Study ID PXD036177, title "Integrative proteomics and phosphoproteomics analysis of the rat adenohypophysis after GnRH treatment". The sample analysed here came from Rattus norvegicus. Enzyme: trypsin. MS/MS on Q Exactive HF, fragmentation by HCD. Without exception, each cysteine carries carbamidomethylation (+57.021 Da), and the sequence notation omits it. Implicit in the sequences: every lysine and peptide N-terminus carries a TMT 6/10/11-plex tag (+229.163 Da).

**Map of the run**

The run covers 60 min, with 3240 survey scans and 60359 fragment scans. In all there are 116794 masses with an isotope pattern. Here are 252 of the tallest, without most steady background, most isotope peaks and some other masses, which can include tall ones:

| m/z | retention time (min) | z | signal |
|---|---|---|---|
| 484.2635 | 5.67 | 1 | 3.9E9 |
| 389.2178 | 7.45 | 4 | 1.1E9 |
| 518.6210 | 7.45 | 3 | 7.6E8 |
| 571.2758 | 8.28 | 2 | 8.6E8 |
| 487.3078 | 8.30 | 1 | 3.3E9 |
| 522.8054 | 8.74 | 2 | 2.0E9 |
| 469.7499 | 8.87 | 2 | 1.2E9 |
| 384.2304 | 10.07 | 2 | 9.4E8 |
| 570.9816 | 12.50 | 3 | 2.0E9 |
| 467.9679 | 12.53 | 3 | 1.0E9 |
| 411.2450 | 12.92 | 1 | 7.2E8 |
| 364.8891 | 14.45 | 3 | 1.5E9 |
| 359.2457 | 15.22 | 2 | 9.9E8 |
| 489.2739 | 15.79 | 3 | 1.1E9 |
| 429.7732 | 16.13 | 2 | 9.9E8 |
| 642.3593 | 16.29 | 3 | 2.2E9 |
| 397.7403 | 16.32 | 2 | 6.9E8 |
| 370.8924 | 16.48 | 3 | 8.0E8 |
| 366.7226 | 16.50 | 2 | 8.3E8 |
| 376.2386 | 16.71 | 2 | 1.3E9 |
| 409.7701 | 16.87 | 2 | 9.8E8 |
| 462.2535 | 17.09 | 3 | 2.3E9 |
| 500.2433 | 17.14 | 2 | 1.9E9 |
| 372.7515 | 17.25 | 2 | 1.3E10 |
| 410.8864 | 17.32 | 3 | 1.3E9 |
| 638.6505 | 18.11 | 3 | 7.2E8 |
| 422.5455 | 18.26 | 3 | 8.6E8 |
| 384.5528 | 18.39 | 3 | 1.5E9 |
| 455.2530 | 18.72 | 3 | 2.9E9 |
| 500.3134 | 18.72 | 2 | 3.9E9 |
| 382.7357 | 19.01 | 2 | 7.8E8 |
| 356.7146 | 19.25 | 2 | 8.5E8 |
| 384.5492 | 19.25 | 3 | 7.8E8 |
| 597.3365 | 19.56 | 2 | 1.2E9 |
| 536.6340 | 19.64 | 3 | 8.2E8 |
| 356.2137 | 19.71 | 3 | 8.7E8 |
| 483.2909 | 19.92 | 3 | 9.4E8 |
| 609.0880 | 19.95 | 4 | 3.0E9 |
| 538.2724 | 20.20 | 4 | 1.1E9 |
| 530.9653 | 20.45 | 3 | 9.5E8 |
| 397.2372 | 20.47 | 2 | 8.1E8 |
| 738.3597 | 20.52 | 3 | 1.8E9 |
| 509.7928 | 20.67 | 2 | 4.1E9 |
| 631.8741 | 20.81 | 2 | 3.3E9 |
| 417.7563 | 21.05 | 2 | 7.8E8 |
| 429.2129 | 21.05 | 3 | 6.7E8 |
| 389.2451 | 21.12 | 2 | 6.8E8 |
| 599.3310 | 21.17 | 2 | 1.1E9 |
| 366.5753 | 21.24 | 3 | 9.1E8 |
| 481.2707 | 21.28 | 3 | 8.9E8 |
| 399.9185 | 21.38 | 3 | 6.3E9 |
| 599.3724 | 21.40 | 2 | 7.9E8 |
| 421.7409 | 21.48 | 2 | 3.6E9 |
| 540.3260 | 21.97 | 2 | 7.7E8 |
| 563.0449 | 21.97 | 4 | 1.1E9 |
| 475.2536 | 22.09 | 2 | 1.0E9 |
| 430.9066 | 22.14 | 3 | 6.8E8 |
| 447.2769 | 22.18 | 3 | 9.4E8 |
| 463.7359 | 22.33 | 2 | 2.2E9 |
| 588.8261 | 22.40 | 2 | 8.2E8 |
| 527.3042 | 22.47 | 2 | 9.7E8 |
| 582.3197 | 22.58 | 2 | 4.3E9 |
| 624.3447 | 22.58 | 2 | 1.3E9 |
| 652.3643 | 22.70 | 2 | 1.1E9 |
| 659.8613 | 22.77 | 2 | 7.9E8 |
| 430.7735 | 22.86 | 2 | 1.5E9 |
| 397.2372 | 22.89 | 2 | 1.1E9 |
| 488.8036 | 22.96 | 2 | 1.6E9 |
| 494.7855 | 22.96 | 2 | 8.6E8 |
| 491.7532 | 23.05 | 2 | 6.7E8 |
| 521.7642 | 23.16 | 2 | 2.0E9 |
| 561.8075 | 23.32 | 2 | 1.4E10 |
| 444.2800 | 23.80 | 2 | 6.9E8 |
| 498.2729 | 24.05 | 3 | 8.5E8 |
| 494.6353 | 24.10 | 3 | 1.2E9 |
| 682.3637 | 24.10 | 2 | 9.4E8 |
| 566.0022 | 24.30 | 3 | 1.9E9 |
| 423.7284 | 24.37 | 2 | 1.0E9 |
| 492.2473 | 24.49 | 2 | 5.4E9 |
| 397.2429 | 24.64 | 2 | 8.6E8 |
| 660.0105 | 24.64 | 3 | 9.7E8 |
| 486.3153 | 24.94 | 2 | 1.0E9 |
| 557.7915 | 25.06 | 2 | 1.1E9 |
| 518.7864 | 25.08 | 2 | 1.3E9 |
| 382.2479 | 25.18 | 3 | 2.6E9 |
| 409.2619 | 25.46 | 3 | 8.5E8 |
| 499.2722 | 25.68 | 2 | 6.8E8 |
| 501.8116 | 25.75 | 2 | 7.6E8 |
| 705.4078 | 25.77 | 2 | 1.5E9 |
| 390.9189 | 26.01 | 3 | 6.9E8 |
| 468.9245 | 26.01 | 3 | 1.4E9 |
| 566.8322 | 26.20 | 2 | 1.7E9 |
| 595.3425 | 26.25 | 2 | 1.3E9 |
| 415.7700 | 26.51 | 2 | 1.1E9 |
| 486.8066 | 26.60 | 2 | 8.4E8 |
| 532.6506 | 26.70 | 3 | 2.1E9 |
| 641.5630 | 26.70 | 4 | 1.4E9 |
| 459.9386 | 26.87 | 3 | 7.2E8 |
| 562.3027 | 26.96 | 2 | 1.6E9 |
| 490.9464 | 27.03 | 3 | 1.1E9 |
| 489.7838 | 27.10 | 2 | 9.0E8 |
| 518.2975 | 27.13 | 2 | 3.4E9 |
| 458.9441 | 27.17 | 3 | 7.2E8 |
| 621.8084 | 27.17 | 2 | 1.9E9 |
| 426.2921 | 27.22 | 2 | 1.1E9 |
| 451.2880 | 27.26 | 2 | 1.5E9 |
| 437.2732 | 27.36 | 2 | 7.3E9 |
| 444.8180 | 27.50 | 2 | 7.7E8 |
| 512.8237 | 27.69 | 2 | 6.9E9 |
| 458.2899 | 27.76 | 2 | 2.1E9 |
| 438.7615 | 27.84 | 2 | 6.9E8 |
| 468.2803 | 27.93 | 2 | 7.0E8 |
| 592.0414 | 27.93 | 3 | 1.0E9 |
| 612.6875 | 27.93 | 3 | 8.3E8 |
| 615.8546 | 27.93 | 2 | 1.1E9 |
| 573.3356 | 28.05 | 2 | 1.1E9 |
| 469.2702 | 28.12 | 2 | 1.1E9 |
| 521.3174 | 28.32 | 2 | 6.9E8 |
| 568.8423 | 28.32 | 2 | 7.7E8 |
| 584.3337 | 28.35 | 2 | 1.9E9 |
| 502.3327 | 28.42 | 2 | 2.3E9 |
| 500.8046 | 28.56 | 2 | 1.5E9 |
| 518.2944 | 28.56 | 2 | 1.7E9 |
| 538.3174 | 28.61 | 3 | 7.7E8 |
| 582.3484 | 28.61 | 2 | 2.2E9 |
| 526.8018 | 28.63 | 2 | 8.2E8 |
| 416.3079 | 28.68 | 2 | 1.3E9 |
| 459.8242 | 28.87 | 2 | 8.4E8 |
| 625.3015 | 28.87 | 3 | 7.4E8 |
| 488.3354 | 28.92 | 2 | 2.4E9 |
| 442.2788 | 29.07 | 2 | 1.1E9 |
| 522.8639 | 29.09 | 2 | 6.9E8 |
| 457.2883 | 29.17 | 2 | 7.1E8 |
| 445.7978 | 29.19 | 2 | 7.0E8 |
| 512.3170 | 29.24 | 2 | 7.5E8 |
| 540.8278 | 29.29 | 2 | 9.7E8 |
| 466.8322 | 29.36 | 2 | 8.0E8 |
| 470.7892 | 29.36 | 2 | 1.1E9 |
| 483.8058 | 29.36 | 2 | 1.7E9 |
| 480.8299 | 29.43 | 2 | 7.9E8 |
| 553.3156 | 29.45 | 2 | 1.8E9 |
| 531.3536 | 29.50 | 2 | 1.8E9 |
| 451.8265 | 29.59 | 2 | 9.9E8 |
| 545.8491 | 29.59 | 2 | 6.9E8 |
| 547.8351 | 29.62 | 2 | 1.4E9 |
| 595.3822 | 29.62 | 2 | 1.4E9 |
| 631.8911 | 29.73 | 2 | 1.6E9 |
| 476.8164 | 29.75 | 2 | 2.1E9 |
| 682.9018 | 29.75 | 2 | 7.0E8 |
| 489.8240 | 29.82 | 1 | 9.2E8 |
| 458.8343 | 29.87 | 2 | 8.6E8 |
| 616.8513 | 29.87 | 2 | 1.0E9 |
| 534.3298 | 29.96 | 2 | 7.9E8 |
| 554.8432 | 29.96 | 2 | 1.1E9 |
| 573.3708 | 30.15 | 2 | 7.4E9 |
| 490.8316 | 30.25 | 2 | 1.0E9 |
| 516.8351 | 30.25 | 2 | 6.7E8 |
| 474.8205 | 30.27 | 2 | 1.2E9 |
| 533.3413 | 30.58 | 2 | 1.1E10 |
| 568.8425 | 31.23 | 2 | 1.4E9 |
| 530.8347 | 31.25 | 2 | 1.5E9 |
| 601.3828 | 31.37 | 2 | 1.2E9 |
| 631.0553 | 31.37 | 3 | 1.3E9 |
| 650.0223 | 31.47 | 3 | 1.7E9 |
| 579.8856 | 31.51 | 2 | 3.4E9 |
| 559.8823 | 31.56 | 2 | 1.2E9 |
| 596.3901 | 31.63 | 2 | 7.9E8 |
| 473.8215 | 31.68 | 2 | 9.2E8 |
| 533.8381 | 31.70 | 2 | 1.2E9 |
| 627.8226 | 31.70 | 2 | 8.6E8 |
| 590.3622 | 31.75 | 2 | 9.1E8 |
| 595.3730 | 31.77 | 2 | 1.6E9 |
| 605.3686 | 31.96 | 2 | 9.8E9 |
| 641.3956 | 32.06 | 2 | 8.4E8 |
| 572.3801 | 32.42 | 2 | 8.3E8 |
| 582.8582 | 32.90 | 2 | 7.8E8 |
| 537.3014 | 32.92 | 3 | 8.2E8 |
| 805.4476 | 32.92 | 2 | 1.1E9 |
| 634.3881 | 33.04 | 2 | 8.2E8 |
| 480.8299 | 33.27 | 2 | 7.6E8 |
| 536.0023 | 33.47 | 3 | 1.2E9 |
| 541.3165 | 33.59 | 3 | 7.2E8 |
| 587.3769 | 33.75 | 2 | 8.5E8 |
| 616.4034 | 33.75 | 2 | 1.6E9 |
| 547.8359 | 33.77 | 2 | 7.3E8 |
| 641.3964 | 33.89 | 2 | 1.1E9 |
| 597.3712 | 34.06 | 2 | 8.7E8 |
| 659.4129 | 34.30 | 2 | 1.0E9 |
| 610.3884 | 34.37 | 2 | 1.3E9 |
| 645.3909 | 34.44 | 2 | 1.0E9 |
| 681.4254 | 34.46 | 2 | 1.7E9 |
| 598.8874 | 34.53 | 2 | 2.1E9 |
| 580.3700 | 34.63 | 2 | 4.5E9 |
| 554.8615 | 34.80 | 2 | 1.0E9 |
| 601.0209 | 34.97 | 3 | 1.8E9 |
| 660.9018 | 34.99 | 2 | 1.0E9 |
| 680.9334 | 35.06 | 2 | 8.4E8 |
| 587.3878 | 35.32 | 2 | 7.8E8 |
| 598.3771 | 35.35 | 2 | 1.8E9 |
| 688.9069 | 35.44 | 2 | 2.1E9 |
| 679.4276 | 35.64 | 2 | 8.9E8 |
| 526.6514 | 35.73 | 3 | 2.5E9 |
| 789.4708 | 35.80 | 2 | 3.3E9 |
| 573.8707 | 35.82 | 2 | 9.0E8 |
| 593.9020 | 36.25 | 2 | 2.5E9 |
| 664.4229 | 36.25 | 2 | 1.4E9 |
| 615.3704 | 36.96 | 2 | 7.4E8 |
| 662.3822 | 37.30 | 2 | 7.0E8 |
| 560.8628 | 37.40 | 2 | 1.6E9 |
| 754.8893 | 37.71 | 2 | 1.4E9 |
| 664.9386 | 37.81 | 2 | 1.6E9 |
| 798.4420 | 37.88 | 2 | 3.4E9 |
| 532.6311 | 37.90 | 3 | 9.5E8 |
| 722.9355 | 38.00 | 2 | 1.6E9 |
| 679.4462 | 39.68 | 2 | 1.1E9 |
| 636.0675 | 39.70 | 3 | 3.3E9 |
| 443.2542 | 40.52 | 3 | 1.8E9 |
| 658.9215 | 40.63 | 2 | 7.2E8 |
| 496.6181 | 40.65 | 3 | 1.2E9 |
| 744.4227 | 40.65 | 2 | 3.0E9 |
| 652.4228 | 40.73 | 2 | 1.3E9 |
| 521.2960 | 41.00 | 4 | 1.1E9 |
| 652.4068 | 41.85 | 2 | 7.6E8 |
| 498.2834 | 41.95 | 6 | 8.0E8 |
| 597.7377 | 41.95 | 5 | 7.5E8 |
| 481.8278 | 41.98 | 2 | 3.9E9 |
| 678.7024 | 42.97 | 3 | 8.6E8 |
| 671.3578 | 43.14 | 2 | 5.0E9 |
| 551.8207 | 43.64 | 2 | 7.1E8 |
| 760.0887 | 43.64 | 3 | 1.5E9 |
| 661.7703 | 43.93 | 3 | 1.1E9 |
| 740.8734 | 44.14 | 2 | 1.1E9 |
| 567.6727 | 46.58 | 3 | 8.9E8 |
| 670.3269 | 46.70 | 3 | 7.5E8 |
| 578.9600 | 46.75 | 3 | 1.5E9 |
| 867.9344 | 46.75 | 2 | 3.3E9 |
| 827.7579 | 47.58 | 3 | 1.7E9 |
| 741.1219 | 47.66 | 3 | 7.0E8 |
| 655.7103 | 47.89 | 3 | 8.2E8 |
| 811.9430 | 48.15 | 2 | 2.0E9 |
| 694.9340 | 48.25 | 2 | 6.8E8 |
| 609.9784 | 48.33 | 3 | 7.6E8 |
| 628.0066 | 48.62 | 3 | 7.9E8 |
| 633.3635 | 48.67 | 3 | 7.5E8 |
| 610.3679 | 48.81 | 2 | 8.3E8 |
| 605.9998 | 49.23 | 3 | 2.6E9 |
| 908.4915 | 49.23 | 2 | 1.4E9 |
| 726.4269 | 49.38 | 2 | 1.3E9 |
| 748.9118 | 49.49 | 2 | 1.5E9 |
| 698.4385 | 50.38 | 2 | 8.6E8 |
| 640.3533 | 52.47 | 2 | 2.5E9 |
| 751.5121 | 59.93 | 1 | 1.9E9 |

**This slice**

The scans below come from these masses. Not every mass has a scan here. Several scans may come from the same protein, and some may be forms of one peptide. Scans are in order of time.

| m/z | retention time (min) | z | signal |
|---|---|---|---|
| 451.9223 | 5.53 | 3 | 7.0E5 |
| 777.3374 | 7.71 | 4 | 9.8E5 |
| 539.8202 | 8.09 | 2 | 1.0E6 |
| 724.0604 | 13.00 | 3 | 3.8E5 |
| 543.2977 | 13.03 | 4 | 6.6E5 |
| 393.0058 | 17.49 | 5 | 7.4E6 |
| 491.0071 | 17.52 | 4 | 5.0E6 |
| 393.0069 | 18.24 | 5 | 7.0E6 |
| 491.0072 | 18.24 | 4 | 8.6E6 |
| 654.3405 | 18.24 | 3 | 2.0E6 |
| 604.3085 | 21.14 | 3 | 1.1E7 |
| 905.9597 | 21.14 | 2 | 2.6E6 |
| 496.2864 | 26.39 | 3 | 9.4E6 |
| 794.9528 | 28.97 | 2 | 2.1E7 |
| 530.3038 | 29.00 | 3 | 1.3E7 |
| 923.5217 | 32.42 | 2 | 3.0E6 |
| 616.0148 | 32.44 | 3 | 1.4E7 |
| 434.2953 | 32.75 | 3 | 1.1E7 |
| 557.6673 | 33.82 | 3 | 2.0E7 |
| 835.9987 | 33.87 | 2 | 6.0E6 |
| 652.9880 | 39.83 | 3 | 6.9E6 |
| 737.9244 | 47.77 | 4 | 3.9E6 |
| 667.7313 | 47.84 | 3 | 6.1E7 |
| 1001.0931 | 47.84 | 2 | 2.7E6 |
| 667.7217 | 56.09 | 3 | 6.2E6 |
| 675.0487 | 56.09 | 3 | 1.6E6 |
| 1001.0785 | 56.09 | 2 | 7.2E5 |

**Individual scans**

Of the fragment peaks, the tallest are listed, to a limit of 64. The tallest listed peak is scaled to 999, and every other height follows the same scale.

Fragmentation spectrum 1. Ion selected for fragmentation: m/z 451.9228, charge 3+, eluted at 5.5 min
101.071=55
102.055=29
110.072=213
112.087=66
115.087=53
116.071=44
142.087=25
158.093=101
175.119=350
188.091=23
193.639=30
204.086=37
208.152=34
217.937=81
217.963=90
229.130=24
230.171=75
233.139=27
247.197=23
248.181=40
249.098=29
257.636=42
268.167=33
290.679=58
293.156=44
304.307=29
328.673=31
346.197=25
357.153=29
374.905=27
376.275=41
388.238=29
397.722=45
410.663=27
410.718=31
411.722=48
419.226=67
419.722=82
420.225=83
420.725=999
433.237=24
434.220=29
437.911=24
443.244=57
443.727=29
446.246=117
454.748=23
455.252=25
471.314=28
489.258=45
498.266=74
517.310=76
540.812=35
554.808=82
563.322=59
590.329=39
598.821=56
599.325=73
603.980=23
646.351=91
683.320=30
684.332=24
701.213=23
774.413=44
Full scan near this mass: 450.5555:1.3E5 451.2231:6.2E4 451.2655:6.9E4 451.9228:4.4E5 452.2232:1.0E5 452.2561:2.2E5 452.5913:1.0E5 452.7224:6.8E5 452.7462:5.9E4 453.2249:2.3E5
Candidate: RGHQEASLAR
Posterior probability: 0.99
Next best: nothing close
Peak labels:
101.071: imm Q
102.055: imm E
110.072: imm H
112.087: imm R-NH3
158.093: y(1)-NH3
175.119: y(1)
193.639: b(1)^2
229.130: y(2)-NH3
230.171: tag ion
290.679: b(3)^2
346.197: b(4)-NH3^2
410.718: b(5)-NH3^2
419.226: b(5)^2
446.246: p-NH3^3
454.748: b(6)^2
455.252: b(6)^2+i
489.258: b(7)-H2O^2
498.266: b(7)^2
517.310: y(5)
554.808: b(8)^2
563.322: b(3)-NH3
590.329: b(9)^2
646.351: y(6)
774.413: y(7)

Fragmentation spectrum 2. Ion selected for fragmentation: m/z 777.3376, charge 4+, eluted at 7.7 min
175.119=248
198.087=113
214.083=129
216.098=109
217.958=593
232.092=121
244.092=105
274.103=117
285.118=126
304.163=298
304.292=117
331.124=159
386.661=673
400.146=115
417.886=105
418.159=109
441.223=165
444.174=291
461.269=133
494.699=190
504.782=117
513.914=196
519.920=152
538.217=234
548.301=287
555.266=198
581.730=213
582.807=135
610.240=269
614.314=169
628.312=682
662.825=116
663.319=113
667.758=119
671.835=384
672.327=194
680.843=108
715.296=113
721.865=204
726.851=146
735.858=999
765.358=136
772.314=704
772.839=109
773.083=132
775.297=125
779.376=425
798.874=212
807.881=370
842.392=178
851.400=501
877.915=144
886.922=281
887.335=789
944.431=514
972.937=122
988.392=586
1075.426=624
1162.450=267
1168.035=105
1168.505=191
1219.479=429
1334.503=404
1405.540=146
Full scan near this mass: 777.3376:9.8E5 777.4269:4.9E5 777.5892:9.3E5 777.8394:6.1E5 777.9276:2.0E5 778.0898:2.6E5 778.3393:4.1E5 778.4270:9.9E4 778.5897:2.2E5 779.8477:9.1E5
Candidate: KSSCSSCSQSGSADGSSTN[Deamidated]GCNHER
Posterior probability: 0.99
Next best: nothing close
Peak labels:
175.119: y(1)
198.087: SQ-H2O internal
214.083: SGS-H2O internal
216.098: SQ internal
232.092: SGS internal
244.092: ADG internal
274.103: SAD internal
304.163: y(2)
331.124: GSAD internal
386.661: y(6)^2
441.223: y(3)
444.174: y(7)^2
461.269: b(4)^2
494.699: y(8)^2
504.782: b(5)^2
538.217: y(9)^2
548.301: b(6)^2
555.266: y(4)
581.730: y(10)^2
610.240: y(11)^2
628.312: b(7)^2
662.825: b(8)-H2O^2
663.319: b(8)-NH3^2
667.758: y(12)^2
671.835: b(8)^2
715.296: y(5)
726.851: b(9)-H2O^2
735.858: b(9)^2
772.314: y(6)
772.839: p-H2O^4
773.083: p-NH3^4
775.297: y(15)^2
779.376: b(10)^2
798.874: b(11)-H2O^2
807.881: b(11)^2
842.392: b(12)-H2O^2
851.400: b(12)^2
877.915: b(13)-H2O^2
886.922: b(13)^2
887.335: y(7)
944.431: b(14)^2
972.937: b(15)^2
988.392: y(8)
1075.426: y(9)
1162.450: y(10)
1219.479: y(11)
1334.503: y(12)
1405.540: y(13)

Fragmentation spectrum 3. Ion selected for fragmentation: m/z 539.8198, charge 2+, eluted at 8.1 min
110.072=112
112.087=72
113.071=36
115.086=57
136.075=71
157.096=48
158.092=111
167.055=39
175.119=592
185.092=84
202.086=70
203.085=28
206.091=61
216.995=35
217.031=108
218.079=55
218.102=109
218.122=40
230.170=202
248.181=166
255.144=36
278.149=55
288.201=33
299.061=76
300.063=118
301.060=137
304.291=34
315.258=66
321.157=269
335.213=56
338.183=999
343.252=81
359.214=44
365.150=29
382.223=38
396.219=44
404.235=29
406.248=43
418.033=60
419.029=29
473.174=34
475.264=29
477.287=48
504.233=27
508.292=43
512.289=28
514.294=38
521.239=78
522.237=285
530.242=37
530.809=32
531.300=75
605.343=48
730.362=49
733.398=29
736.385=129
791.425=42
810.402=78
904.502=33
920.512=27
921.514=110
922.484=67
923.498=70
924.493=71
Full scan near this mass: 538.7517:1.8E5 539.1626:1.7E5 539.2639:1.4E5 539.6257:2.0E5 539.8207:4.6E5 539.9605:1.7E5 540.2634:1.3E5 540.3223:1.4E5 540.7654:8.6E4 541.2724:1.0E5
Candidate: IHSSHLR
Posterior probability: 0.35
Next best: something unlisted, 0.65
Peak labels:
110.072: imm H
112.087: imm R-NH3
158.092: y(1)-NH3
175.119: y(1)
230.170: tag ion
288.201: y(2)
315.258: a(1)
338.183: SHL internal
343.252: b(1)
396.219: b(5)^2
512.289: y(4)
530.809: p-H2O^2
531.300: p-NH3^2
736.385: y(6)
791.425: b(5)
904.502: b(6)

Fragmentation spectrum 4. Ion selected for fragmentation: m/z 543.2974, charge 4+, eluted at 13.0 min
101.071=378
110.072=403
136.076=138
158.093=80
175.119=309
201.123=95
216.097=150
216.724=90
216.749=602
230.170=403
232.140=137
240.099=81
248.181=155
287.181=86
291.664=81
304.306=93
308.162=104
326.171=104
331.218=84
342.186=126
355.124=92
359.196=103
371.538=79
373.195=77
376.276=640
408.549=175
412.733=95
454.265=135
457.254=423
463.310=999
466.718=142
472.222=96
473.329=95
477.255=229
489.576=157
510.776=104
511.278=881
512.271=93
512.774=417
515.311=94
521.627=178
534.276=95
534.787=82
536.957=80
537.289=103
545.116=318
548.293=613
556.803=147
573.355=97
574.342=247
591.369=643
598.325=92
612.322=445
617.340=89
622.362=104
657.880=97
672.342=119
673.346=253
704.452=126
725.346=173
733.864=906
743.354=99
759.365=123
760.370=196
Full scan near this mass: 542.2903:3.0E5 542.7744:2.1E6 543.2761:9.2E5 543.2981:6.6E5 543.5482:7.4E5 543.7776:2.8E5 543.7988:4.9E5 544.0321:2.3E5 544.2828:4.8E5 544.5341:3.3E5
Candidate: RTAEHEAAQQDLQSK
Posterior probability: 0.99
Next best: nothing close
Peak labels:
101.071: imm Q
110.072: imm H
216.097: QS internal
230.170: tag ion
287.181: y(3)-H2O^2
342.186: b(7)^3
376.276: y(1)
408.549: b(9)^3
412.733: b(5)^2
463.310: y(2)
477.255: b(6)^2
489.576: b(11)^3
512.774: b(7)^2
548.293: b(8)^2
573.355: y(3)-H2O
574.342: y(3)-NH3
591.369: y(3)
612.322: b(9)^2
704.452: y(4)
725.346: b(11)-NH3^2
733.864: b(11)^2

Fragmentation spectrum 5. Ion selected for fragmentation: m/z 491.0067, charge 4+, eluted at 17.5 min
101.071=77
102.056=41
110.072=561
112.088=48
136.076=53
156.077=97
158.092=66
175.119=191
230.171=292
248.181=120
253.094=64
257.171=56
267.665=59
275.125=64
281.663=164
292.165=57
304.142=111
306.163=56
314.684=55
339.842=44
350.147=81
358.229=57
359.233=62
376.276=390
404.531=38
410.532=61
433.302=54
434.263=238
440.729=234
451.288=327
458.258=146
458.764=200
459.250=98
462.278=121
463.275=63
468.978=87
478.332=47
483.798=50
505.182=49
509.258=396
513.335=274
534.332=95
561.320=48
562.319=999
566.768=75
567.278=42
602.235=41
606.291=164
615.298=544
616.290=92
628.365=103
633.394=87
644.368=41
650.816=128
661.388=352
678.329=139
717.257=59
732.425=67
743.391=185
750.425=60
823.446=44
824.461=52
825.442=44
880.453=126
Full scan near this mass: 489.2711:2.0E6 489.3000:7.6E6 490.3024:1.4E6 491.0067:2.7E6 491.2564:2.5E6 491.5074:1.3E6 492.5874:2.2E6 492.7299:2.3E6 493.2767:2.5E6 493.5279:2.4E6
Candidate: GFQVAPDHHN[Deamidated]DHK
Posterior probability: 0.99
Next best: nothing close
Peak labels:
101.071: imm Q
110.072: imm H
230.171: tag ion
253.094: DH internal
257.171: y(2)^2
275.125: HH internal
314.684: y(3)^2
339.842: y(6)^3
350.147: PDH internal
376.276: y(1)
410.532: y(8)^3
434.263: b(2)
440.729: y(5)^2
505.182: DHHN[Deamidated] internal
509.258: y(6)^2
513.335: y(2)
562.319: b(3)
566.768: y(7)^2
602.235: PDHHN[Deamidated] internal
606.291: y(8)-H2O^2
615.298: y(8)^2
628.365: y(3)
633.394: a(4)
644.368: b(4)-NH3
650.816: y(9)^2
661.388: b(4)
717.257: PDHHN[Deamidated]D internal
732.425: b(5)
743.391: y(4)
880.453: y(5)

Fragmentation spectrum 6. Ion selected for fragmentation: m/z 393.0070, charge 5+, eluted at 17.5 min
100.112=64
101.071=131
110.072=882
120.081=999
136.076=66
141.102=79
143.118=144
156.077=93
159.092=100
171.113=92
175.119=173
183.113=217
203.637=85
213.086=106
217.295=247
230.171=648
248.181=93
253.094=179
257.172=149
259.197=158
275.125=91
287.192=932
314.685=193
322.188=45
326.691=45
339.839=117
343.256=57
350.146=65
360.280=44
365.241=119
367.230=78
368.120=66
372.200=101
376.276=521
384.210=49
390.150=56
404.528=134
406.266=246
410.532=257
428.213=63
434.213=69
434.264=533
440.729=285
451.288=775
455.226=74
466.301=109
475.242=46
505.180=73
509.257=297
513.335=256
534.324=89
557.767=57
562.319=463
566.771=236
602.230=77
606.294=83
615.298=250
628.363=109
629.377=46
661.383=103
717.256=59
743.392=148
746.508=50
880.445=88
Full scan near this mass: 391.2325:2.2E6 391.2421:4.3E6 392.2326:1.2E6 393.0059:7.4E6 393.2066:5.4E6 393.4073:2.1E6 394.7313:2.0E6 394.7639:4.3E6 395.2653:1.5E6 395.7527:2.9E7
Same neutral mass as scan 5, at another charge and at about the same time. Recurring here: scan 5's y(4), y(5), y(5)^2, y(6)^2, y(6)^3, y(7)^2, y(8)^2 and y(8)^3.
Candidate: GFQVAPDHHN[Deamidated]DHK
Posterior probability: 0.99
Next best: nothing close
Peak labels:
101.071: imm Q
110.072: imm H
120.081: imm F
143.118: VA-CO internal
171.113: VA internal
213.086: PD internal
230.171: tag ion
253.094: DH internal
257.172: y(2)^2
259.197: a(1)
275.125: HH internal
287.192: b(1)
314.685: y(3)^2
339.839: y(6)^3
350.146: PDH internal
368.120: HN[Deamidated]D internal
372.200: y(4)^2
376.276: y(1)
390.150: DHH internal
406.266: a(2)
410.532: y(8)^3
434.213: y(9)^3
434.264: b(2)
440.729: y(5)^2
505.180: DHHN[Deamidated] internal
509.257: y(6)^2
513.335: y(2)
534.324: a(3)
557.767: y(7)-H2O^2
562.319: b(3)
566.771: y(7)^2
602.230: PDHHN[Deamidated] internal
606.294: y(8)-H2O^2
615.298: y(8)^2
628.363: y(3)
661.383: b(4)
717.256: PDHHN[Deamidated]D internal
743.392: y(4)
880.445: y(5)

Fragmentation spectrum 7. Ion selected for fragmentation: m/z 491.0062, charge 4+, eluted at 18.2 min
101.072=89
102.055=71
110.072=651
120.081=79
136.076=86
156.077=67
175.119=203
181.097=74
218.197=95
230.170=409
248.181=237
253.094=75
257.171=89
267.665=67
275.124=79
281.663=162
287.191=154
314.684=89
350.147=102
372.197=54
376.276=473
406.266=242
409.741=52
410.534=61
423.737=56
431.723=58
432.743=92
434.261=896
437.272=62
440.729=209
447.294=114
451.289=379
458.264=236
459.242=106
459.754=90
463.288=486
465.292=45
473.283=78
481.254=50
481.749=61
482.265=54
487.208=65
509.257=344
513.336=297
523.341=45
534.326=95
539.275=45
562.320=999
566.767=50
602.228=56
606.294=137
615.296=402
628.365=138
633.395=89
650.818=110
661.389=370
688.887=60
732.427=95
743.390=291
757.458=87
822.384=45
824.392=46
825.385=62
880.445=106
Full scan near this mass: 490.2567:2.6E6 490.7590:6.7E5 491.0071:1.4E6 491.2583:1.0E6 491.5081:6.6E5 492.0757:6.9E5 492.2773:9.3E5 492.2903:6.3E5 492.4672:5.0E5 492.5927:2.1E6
Same precursor as scan 5. Shared peaks include scan 5's y(4), y(5), y(5)^2, y(6)^2, y(7)^2, y(8)^2, y(8)^3 and y(9)^2.
Candidate: GFQVAPDHHN[Deamidated]DHK
Posterior probability: 0.99
Next best: nothing close
Peak labels:
101.072: imm Q
110.072: imm H
120.081: imm F
230.170: tag ion
253.094: DH internal
257.171: y(2)^2
275.124: HH internal
287.191: b(1)
314.684: y(3)^2
350.147: PDH internal
372.197: y(4)^2
376.276: y(1)
406.266: a(2)
410.534: y(8)^3
431.723: y(5)-H2O^2
434.261: b(2)
440.729: y(5)^2
487.208: PDHH internal
509.257: y(6)^2
513.336: y(2)
534.326: a(3)
562.320: b(3)
566.767: y(7)^2
606.294: y(8)-H2O^2
615.296: y(8)^2
628.365: y(3)
633.395: a(4)
650.818: y(9)^2
661.389: b(4)
732.427: b(5)
743.390: y(4)
880.445: y(5)

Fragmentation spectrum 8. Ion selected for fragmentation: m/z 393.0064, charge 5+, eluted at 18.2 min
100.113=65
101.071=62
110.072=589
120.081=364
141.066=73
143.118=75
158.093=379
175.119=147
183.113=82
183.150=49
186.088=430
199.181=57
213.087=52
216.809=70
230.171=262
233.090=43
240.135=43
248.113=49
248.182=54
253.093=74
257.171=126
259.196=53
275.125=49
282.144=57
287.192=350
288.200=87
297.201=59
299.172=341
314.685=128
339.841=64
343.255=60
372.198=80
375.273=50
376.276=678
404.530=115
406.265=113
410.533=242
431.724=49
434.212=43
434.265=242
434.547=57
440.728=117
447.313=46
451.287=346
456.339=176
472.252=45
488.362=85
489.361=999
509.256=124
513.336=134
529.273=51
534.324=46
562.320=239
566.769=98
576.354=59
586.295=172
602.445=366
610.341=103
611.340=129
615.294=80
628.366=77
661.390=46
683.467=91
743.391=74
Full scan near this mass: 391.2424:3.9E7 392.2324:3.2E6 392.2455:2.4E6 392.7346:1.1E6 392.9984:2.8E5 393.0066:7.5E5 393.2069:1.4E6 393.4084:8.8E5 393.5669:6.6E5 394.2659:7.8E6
Same neutral mass as scan 7, in a different charge state and at about the same time. Recurring here: that scan's y(3)^2, y(4), y(4)^2, y(5)^2, y(6)^2, y(7)^2, y(8)^2 and y(8)^3.
Candidate: GFQVAPDHHN[Deamidated]DHK
Posterior probability: 0.99
Next best: nothing close
Peak labels:
101.071: imm Q
110.072: imm H
120.081: imm F
213.087: PD internal
230.171: tag ion
253.093: DH internal
257.171: y(2)^2
259.196: a(1)
275.125: HH internal
287.192: b(1)
299.172: QVA internal
314.685: y(3)^2
339.841: y(6)^3
372.198: y(4)^2
376.276: y(1)
406.265: a(2)
410.533: y(8)^3
431.724: y(5)-H2O^2
434.212: y(9)^3
434.265: b(2)
434.547: y(9)^3+i
440.728: y(5)^2
509.256: y(6)^2
513.336: y(2)
534.324: a(3)
562.320: b(3)
566.769: y(7)^2
611.340: y(3)-NH3
615.294: y(8)^2
628.366: y(3)
661.390: b(4)
743.391: y(4)

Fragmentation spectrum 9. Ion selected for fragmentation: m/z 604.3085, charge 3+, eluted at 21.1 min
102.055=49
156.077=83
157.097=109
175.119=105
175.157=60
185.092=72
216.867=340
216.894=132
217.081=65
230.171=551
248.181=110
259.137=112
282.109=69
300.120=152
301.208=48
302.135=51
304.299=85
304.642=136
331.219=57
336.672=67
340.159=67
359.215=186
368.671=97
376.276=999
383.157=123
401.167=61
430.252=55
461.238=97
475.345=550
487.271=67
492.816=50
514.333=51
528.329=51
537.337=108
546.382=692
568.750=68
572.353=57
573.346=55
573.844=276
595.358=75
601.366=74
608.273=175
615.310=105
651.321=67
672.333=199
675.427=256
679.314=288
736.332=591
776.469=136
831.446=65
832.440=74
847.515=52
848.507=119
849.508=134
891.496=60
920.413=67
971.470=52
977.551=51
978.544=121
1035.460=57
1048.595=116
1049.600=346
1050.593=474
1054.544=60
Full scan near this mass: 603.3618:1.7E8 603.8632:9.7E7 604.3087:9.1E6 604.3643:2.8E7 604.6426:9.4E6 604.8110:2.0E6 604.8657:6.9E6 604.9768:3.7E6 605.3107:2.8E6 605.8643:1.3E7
Candidate: ACM[Oxidation]AGPSDTEAVK
Posterior probability: 0.99
Next best: nothing close
Peak labels:
102.055: imm E
157.097: PS-CO internal
185.092: PS internal
217.081: DT internal
230.171: tag ion
282.109: PSD-H2O internal
300.120: PSD internal
301.208: b(1)
302.135: TEA internal
376.276: y(1)
401.167: PSDT internal
461.238: b(2)
475.345: y(2)
546.382: y(3)
608.273: b(3)
615.310: b(4)-CH4SO
651.321: a(4)
672.333: b(5)-CH4SO
675.427: y(4)
679.314: b(4)
736.332: b(5)
776.469: y(5)
891.496: y(6)
920.413: b(7)
978.544: y(7)
1035.460: b(8)

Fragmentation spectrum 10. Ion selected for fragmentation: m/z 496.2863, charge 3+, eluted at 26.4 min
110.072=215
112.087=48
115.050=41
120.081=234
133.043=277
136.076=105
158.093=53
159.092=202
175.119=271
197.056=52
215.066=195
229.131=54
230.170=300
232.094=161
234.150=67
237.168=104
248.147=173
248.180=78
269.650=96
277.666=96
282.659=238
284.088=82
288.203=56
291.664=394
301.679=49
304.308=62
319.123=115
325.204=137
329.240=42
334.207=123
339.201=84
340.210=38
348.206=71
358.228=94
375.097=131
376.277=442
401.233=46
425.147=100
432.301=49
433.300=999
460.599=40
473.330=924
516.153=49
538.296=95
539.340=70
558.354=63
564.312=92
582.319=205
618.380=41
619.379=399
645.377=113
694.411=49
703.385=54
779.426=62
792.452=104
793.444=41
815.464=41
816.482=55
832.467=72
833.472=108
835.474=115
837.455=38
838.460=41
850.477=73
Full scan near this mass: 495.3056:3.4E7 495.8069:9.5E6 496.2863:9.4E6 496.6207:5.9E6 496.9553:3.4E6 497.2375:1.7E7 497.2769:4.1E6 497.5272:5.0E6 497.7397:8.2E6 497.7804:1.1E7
Candidate: QHSIFGDPK
Posterior probability: 0.99
Next best: nothing close
Peak labels:
110.072: imm H
120.081: imm F
230.170: tag ion
237.168: y(2)^2
248.147: b(2)^2
282.659: b(3)-H2O^2
291.664: b(3)^2
339.201: b(4)-H2O^2
348.206: b(4)^2
358.228: b(1)
376.277: y(1)
473.330: y(2)
564.312: b(3)-H2O
582.319: b(3)
645.377: y(4)
792.452: y(5)

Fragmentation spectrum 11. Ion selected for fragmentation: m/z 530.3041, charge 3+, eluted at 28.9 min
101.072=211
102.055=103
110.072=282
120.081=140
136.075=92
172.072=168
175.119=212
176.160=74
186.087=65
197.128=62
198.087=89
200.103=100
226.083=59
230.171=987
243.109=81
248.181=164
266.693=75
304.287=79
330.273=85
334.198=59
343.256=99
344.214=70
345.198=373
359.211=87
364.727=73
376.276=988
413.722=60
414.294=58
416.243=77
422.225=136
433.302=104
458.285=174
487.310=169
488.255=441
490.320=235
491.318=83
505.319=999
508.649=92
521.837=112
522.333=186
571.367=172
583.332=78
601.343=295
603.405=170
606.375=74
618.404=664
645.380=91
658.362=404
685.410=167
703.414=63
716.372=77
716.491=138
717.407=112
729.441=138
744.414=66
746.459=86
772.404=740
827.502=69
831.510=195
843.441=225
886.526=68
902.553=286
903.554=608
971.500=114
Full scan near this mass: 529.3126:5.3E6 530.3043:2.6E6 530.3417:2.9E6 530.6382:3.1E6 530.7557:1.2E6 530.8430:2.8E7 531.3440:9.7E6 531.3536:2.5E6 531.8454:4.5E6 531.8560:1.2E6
Candidate: EEIGNAQLEK
Posterior probability: 0.99
Next best: nothing close
Peak labels:
101.072: imm Q
102.055: imm E
172.072: GN internal
186.087: NA internal
200.103: AQ internal
230.171: tag ion
243.109: GNA internal
359.211: b(1)
364.727: y(4)-H2O^2
376.276: y(1)
487.310: y(2)-H2O
488.255: b(2)
505.319: y(2)
583.332: b(3)-H2O
601.343: b(3)
618.404: y(3)
658.362: b(4)
729.441: y(4)-NH3
744.414: a(5)
746.459: y(4)
772.404: b(5)
843.441: b(6)
971.500: b(7)

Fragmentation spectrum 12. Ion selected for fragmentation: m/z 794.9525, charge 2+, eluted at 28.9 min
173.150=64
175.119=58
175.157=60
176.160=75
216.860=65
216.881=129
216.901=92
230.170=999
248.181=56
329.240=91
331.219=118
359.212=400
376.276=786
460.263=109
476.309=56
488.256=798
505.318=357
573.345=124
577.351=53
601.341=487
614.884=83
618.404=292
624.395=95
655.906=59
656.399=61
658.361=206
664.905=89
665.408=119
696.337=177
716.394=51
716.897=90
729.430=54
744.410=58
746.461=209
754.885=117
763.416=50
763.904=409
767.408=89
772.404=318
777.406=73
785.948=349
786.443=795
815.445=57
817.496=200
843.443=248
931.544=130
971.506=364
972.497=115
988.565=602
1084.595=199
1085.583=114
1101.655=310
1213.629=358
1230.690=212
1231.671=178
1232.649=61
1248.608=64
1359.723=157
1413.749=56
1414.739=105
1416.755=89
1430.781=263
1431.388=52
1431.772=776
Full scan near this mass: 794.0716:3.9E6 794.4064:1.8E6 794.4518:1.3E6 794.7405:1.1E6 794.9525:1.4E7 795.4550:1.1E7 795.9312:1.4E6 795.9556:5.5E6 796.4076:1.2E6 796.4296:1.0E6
The same neutral mass as scan 11, in a different charge state and at about the same time. Shared peaks include that scan's b(4), b(5), b(6), b(7), y(1), y(2), y(3) and y(4).
Candidate: EEIGNAQLEK
Posterior probability: 0.99
Next best: nothing close
Peak labels:
230.170: tag ion
331.219: a(1)
359.212: b(1)
376.276: y(1)
460.263: a(2)
488.256: b(2)
505.318: y(2)
573.345: a(3)
601.341: b(3)
618.404: y(3)
658.361: b(4)
729.430: y(4)-NH3
744.410: a(5)
746.461: y(4)
772.404: b(5)
785.948: p-H2O^2
786.443: p-NH3^2
815.445: a(6)
817.496: y(5)
843.443: b(6)
931.544: y(6)
971.506: b(7)
988.565: y(7)
1084.595: b(8)
1101.655: y(8)
1213.629: b(9)
1230.690: y(9)

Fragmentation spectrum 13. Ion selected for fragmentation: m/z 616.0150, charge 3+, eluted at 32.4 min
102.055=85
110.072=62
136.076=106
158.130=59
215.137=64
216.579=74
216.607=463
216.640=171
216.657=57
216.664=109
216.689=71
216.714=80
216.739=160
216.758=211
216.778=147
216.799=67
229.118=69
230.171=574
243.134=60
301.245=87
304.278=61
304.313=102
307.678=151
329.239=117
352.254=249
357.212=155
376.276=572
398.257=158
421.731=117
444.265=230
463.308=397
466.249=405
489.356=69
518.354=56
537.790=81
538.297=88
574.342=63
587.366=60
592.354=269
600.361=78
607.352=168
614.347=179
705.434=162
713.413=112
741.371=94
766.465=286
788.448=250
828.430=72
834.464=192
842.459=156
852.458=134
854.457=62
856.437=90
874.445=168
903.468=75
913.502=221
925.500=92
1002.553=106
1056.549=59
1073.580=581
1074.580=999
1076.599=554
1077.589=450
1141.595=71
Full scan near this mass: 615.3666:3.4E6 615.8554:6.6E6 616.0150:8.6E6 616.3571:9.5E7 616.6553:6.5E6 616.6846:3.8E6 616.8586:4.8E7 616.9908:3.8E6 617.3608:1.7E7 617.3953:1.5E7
Candidate: QQQVEAVELESK
Posterior probability: 0.99
Next best: nothing close
Peak labels:
102.055: imm E
230.171: tag ion
376.276: y(1)
463.308: y(2)
574.342: y(3)-H2O
592.354: y(3)
614.347: b(3)
705.434: y(4)
713.413: b(4)
834.464: y(5)
842.459: b(5)
913.502: b(6)
1141.595: b(8)

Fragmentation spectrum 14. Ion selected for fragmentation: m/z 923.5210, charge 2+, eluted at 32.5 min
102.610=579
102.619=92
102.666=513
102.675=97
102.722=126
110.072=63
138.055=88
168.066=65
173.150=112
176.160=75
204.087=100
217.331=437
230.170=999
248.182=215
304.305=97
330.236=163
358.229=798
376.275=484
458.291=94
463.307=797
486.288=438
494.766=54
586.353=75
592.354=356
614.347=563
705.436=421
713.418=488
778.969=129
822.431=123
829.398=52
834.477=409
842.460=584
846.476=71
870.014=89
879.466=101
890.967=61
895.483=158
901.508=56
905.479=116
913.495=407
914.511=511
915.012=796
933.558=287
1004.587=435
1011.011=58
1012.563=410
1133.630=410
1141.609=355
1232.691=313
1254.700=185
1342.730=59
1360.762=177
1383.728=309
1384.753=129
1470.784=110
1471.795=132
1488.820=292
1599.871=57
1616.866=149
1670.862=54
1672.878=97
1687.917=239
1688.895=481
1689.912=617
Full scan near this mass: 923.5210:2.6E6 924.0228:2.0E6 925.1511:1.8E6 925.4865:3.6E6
Same neutral mass as scan 13, at another charge and at about the same time. Shared peaks include that scan's b(5), b(6), b(8), y(1), y(2), y(3), y(4) and y(5).
Candidate: QQQVEAVELESK
Posterior probability: 0.99
Next best: nothing close
Peak labels:
230.170: tag ion
330.236: a(1)
358.229: b(1)
376.275: y(1)
458.291: a(2)
463.307: y(2)
486.288: b(2)
586.353: a(3)
592.354: y(3)
614.347: b(3)
705.436: y(4)
713.418: b(4)
834.477: y(5)
842.460: b(5)
895.483: b(6)-H2O
913.495: b(6)
914.511: p-H2O^2
915.012: p-NH3^2
933.558: y(6)
1004.587: y(7)
1012.563: b(7)
1133.630: y(8)
1141.609: b(8)
1232.691: y(9)
1254.700: b(9)
1342.730: y(10)-H2O
1360.762: y(10)
1383.728: b(10)
1470.784: b(11)
1471.795: y(11)-NH3
1488.820: y(11)

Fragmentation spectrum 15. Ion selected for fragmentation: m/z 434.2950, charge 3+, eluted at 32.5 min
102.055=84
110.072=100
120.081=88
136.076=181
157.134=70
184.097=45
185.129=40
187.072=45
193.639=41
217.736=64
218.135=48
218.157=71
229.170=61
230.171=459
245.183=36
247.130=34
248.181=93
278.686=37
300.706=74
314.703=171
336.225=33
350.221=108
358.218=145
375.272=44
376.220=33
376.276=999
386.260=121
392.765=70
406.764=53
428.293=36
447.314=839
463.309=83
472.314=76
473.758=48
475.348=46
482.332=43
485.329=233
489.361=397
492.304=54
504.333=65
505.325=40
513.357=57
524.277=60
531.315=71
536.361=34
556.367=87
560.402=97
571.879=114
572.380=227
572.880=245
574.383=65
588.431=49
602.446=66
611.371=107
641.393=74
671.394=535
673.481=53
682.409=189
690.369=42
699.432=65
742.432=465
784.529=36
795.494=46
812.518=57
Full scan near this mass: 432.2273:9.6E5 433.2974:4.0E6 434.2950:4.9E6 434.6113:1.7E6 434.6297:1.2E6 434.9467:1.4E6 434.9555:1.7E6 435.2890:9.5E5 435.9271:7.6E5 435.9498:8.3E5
Candidate: RIEAILK
Posterior probability: 0.90
Next best: RLEALLK, 0.05
The I/L forms fit the peaks equally well.
Peak labels for the leading candidate:
102.055: imm E
193.639: b(1)^2
230.171: tag ion
245.183: y(2)^2
314.703: b(3)^2
350.221: b(4)^2
376.276: y(1)
392.765: y(5)-H2O^2
406.764: b(5)^2
428.293: p-H2O^3
463.309: b(6)^2
482.332: b(2)-NH3
489.361: y(2)
602.446: y(3)
611.371: b(3)-NH3
673.481: y(4)
682.409: b(4)-NH3
699.432: b(4)
784.529: a(5)
795.494: b(5)-NH3
812.518: b(5)

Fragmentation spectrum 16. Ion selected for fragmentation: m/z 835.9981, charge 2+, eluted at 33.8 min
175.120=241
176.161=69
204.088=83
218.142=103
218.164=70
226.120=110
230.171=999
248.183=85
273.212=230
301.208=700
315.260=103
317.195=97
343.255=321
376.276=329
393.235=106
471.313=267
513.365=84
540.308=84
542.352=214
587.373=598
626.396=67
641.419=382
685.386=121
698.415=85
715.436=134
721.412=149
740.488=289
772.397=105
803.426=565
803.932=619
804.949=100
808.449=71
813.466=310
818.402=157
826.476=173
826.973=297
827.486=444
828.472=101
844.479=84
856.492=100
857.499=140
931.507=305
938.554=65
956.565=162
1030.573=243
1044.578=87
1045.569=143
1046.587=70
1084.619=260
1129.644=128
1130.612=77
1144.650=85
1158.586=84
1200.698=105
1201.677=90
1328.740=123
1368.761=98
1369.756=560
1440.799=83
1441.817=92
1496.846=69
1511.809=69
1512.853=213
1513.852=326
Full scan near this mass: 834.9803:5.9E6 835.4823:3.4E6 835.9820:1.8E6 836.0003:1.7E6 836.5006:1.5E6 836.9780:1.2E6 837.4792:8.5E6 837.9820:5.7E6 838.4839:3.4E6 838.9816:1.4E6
Candidate: LQAVVSEQPNK
Posterior probability: 0.99
Next best: nothing close
Peak labels:
230.171: tag ion
315.260: a(1)
343.255: b(1)
376.276: y(1)
471.313: b(2)
542.352: b(3)
587.373: y(3)
641.419: b(4)
715.436: y(4)
740.488: b(5)
827.486: p-NH3^2
844.479: y(5)
931.507: y(6)
938.554: b(7)-H2O
956.565: b(7)
1030.573: y(7)
1084.619: b(8)
1129.644: y(8)
1328.740: y(10)

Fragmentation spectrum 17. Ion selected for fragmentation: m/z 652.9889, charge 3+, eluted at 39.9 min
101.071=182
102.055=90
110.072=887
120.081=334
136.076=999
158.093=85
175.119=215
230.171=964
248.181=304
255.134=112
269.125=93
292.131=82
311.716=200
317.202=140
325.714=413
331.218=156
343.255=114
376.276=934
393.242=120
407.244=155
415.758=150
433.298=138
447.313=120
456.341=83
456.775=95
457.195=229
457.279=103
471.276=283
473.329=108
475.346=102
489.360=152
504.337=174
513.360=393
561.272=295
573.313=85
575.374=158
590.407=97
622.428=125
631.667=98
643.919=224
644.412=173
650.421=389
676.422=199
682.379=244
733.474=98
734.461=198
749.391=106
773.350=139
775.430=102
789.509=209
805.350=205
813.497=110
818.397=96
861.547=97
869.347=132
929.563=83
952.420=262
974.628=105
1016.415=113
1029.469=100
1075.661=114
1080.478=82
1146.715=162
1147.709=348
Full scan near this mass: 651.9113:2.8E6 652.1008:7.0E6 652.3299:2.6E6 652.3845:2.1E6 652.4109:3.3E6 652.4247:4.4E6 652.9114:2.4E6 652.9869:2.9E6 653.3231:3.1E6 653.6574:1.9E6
Candidate: LLGHYQFGMTEM[Oxidation]ER
Posterior probability: 0.50
Next best: LLGHYQFGM[Oxidation]TEMER, 0.50
Too few site-determining ions to place the modification firmly.
Peak labels for the leading candidate:
101.071: imm Q
102.055: imm E
110.072: imm H
120.081: imm F
136.076: imm Y
158.093: y(1)-NH3
175.119: y(1)
230.171: tag ion
325.714: b(4)^2
343.255: b(1)
407.244: b(5)^2
456.341: b(2)
471.276: b(6)^2
513.360: b(3)
573.313: b(8)^2
622.428: a(4)
650.421: b(4)
805.350: y(7)-CH4SO
818.397: b(12)-H2O^2
869.347: y(7)
952.420: y(8)-CH4SO
1016.415: y(8)
1080.478: y(9)-CH4SO

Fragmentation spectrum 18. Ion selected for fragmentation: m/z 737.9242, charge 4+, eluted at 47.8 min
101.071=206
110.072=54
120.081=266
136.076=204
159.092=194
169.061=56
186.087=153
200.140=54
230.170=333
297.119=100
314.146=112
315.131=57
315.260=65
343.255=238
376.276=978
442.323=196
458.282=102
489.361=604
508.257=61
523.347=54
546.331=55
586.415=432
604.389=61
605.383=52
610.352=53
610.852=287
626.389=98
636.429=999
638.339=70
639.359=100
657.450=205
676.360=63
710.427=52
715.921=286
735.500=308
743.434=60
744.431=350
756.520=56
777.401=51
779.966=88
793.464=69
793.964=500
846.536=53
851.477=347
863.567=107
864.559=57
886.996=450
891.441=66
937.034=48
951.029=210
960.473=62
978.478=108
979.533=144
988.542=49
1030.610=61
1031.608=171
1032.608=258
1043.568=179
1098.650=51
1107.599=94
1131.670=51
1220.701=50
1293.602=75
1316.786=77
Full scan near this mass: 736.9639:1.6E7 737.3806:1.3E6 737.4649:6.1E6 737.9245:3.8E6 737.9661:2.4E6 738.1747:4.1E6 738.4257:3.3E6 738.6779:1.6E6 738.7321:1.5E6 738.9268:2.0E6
Candidate: IDFEKEPLGVN[Deamidated]AQGQQVFLK
Posterior probability: 0.98
Next best: nothing close
Peak labels:
101.071: imm Q
120.081: imm F
186.087: QG internal
230.170: tag ion
314.146: QGQ internal
315.131: N[Deamidated]AQ internal
315.260: a(1)
343.255: b(1)
376.276: y(1)
458.282: b(2)
489.361: y(2)
546.331: b(5)^2
610.852: b(6)^2
636.429: y(3)
715.921: b(8)^2
735.500: y(4)
744.431: b(9)^2
793.964: b(10)^2
846.536: y(5)-NH3
851.477: b(11)^2
886.996: b(12)^2
951.029: b(13)^2
979.533: b(14)^2
1031.608: y(7)-NH3
1043.568: b(15)^2
1107.599: b(16)^2
1220.701: b(6)

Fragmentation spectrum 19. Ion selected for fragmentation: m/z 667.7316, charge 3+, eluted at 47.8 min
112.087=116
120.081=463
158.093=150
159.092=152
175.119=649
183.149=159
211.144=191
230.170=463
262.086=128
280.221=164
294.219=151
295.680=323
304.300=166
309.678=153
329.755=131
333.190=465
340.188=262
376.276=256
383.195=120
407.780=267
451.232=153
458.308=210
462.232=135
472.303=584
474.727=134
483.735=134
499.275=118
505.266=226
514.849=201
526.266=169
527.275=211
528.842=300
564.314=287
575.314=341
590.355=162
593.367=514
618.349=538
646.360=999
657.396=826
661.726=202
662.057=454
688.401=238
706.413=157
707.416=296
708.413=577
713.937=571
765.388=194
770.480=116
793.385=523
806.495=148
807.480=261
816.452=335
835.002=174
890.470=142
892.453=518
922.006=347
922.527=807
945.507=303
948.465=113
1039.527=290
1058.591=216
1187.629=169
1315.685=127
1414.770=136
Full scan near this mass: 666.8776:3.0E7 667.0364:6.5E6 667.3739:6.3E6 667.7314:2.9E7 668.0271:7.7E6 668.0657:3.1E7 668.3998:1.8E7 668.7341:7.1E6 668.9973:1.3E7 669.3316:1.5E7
Candidate: KVQELEQLIESAR
Posterior probability: 0.99
Next best: nothing close
Peak labels:
112.087: imm R-NH3
158.093: y(1)-NH3
175.119: y(1)
230.170: tag ion
294.219: b(1)^2
333.190: y(3)
407.780: b(3)^2
462.232: y(4)
472.303: b(4)^2
528.842: b(5)^2
575.314: y(5)
593.367: b(6)^2
657.396: b(7)^2
661.726: p-H2O^3
662.057: p-NH3^3
688.401: y(6)
713.937: b(8)^2
770.480: b(9)^2
816.452: y(7)
835.002: b(10)^2
945.507: y(8)
1058.591: y(9)
1187.629: y(10)
1315.685: y(11)
1414.770: y(12)

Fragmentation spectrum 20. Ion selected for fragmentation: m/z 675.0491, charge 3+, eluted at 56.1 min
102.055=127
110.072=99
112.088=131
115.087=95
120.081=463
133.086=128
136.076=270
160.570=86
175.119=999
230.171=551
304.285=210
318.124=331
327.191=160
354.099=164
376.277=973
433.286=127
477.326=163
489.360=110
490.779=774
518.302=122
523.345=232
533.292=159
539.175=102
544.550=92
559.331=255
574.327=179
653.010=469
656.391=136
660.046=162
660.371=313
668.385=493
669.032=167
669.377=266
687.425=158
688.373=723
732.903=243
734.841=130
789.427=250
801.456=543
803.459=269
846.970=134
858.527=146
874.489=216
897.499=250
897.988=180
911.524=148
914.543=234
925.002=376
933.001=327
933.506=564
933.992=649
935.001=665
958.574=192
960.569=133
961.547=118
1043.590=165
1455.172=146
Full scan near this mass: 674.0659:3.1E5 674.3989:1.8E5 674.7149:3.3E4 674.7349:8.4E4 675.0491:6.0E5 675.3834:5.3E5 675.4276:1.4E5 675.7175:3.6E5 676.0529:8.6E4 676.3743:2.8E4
Candidate: TVEELLETGLIQVATR and a sodium ion in place of a proton (+21.982 Da), position not fixed by the fragments
Posterior probability: 0.90
Next best: nothing close
Peak labels:
102.055: imm E
112.088: imm R-NH3
175.119: y(1)
230.171: tag ion
559.331: b(3)
574.327: y(5)
668.385: y(12)^2
669.377: p-NH3^3
687.425: y(6)
688.373: b(4)
732.903: y(13)^2
801.456: b(5)
846.970: y(15)^2
914.543: b(6)
958.574: y(9)

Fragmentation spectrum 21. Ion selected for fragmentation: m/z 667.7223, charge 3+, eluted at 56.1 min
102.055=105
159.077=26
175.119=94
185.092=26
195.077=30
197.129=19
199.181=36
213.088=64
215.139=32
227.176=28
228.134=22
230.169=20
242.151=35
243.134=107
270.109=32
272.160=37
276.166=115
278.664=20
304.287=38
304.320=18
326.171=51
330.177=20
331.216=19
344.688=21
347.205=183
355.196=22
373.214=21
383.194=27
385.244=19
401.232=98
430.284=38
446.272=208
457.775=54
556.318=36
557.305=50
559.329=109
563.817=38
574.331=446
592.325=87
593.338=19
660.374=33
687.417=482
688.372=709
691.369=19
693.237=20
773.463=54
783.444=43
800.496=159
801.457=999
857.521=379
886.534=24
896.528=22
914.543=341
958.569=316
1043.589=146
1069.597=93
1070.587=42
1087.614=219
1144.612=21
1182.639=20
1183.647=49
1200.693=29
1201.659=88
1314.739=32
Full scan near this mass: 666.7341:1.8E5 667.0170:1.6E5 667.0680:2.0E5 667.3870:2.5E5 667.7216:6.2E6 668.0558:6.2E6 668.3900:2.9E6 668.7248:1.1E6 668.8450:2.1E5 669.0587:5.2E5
Relative to scan 20, this peptide measures about 21.98 Da lighter. Shared peaks include that scan's b(3), b(4), b(5), b(6), y(1), y(5), y(6) and y(9).
Candidate: TVEELLETGLIQVATR
Posterior probability: 0.99
Next best: nothing close
Peak labels:
102.055: imm E
159.077: TG internal
175.119: y(1)
199.181: LL-CO internal
215.139: EL-CO internal
227.176: LL internal
228.134: QV internal
230.169: tag ion
242.151: IQ internal
243.134: EL internal
272.160: TGL internal
276.166: y(2)
278.664: y(5)-H2O^2
330.177: y(3)-NH3
331.216: b(1)
347.205: y(3)
385.244: TGLI internal
430.284: b(2)
446.272: y(4)
556.318: y(5)-H2O
557.305: y(5)-NH3
559.329: b(3)
574.331: y(5)
660.374: a(4)
687.417: y(6)
688.372: b(4)
773.463: a(5)
783.444: b(5)-H2O
800.496: y(7)
801.457: b(5)
857.521: y(8)
896.528: b(6)-H2O
914.543: b(6)
958.569: y(9)
1043.589: b(7)
1069.597: y(10)-H2O
1070.587: y(10)-NH3
1087.614: y(10)
1183.647: b(9)-H2O
1200.693: y(11)
1201.659: b(9)
1314.739: b(10)

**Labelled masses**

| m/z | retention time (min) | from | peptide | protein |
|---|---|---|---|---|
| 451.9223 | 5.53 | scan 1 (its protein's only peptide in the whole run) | RGHQEASLAR | Ebpl (rests on one peptide) |
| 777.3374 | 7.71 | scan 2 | KSSCSSCSQSGSADGSSTN[Deamidated]GCNHER | Sgsm1 |
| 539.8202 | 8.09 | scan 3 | IHSSHLR (only a guess) | Sgsm1, if the peptide is right |
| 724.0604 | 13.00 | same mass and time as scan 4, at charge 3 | RTAEHEAAQQDLQSK | Ktn1 |
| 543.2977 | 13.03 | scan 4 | RTAEHEAAQQDLQSK | Ktn1 |
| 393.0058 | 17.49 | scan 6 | GFQVAPDHHN[Deamidated]DHK | Aco1 |
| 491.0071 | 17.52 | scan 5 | GFQVAPDHHN[Deamidated]DHK | Aco1 |
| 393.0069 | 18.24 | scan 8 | GFQVAPDHHN[Deamidated]DHK | Aco1 |
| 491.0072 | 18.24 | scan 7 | GFQVAPDHHN[Deamidated]DHK | Aco1 |
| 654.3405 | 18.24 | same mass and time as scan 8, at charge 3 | GFQVAPDHHN[Deamidated]DHK | Aco1 |
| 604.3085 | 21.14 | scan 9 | ACM[Oxidation]AGPSDTEAVK | Ktn1 |
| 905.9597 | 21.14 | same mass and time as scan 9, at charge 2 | ACM[Oxidation]AGPSDTEAVK | Ktn1 |
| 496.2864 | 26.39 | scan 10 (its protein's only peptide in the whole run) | QHSIFGDPK | Mageh1 (rests on one peptide) |
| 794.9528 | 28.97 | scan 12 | EEIGNAQLEK | Ktn1 |
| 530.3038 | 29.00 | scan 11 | EEIGNAQLEK | Ktn1 |
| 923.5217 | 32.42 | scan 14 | QQQVEAVELESK | Ktn1 |
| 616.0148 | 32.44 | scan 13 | QQQVEAVELESK | Ktn1 |
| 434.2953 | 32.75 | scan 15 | RIEAILK | Ktn1 |
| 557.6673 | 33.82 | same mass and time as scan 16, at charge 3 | LQAVVSEQPNK | Ktn1 |
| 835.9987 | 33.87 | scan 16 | LQAVVSEQPNK | Ktn1 |
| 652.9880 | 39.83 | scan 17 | LLGHYQFGMTEM[Oxidation]ER (site uncertain) | Sgsm1 |
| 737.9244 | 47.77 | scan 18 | IDFEKEPLGVN[Deamidated]AQGQQVFLK | Aco1 |
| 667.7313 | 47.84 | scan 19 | KVQELEQLIESAR | Sgsm1 |
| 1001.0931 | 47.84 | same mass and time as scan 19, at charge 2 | KVQELEQLIESAR | Sgsm1 |
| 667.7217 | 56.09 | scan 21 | TVEELLETGLIQVATR | Ktn1 |
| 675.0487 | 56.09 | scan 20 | TVEELLETGLIQVATR + a sodium ion in place of a proton (+21.982 Da) (site open) | Ktn1 |
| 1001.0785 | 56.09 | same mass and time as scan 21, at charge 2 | TVEELLETGLIQVATR | Ktn1 |

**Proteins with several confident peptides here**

- Scans 2, 17 and 19: 3 peptides of Small G protein signaling modulator 1 (Sgsm1, A0A8I6A6E1). These scans cover residues 90-102, 508-532 and 630-643 of its 1148 residues. Scan 3 may belong here too.
- Scans 4, 9, 11, 12, 13, 14, 15, 16, 20 and 21: 7 peptides of Kinectin 1 (Ktn1, A0A8I6A4W2). These scans cover residues 509-523, 719-729, 748-763, 845-854, 919-925, 1036-1047 and 1078-1090 of its 1325 residues.
- Scans 5, 6, 7, 8 and 18: 2 peptides of Aconitase 1 (Aco1, A0A8I5ZLC2). These scans cover residues 401-413 and 568-587 of its 889 residues.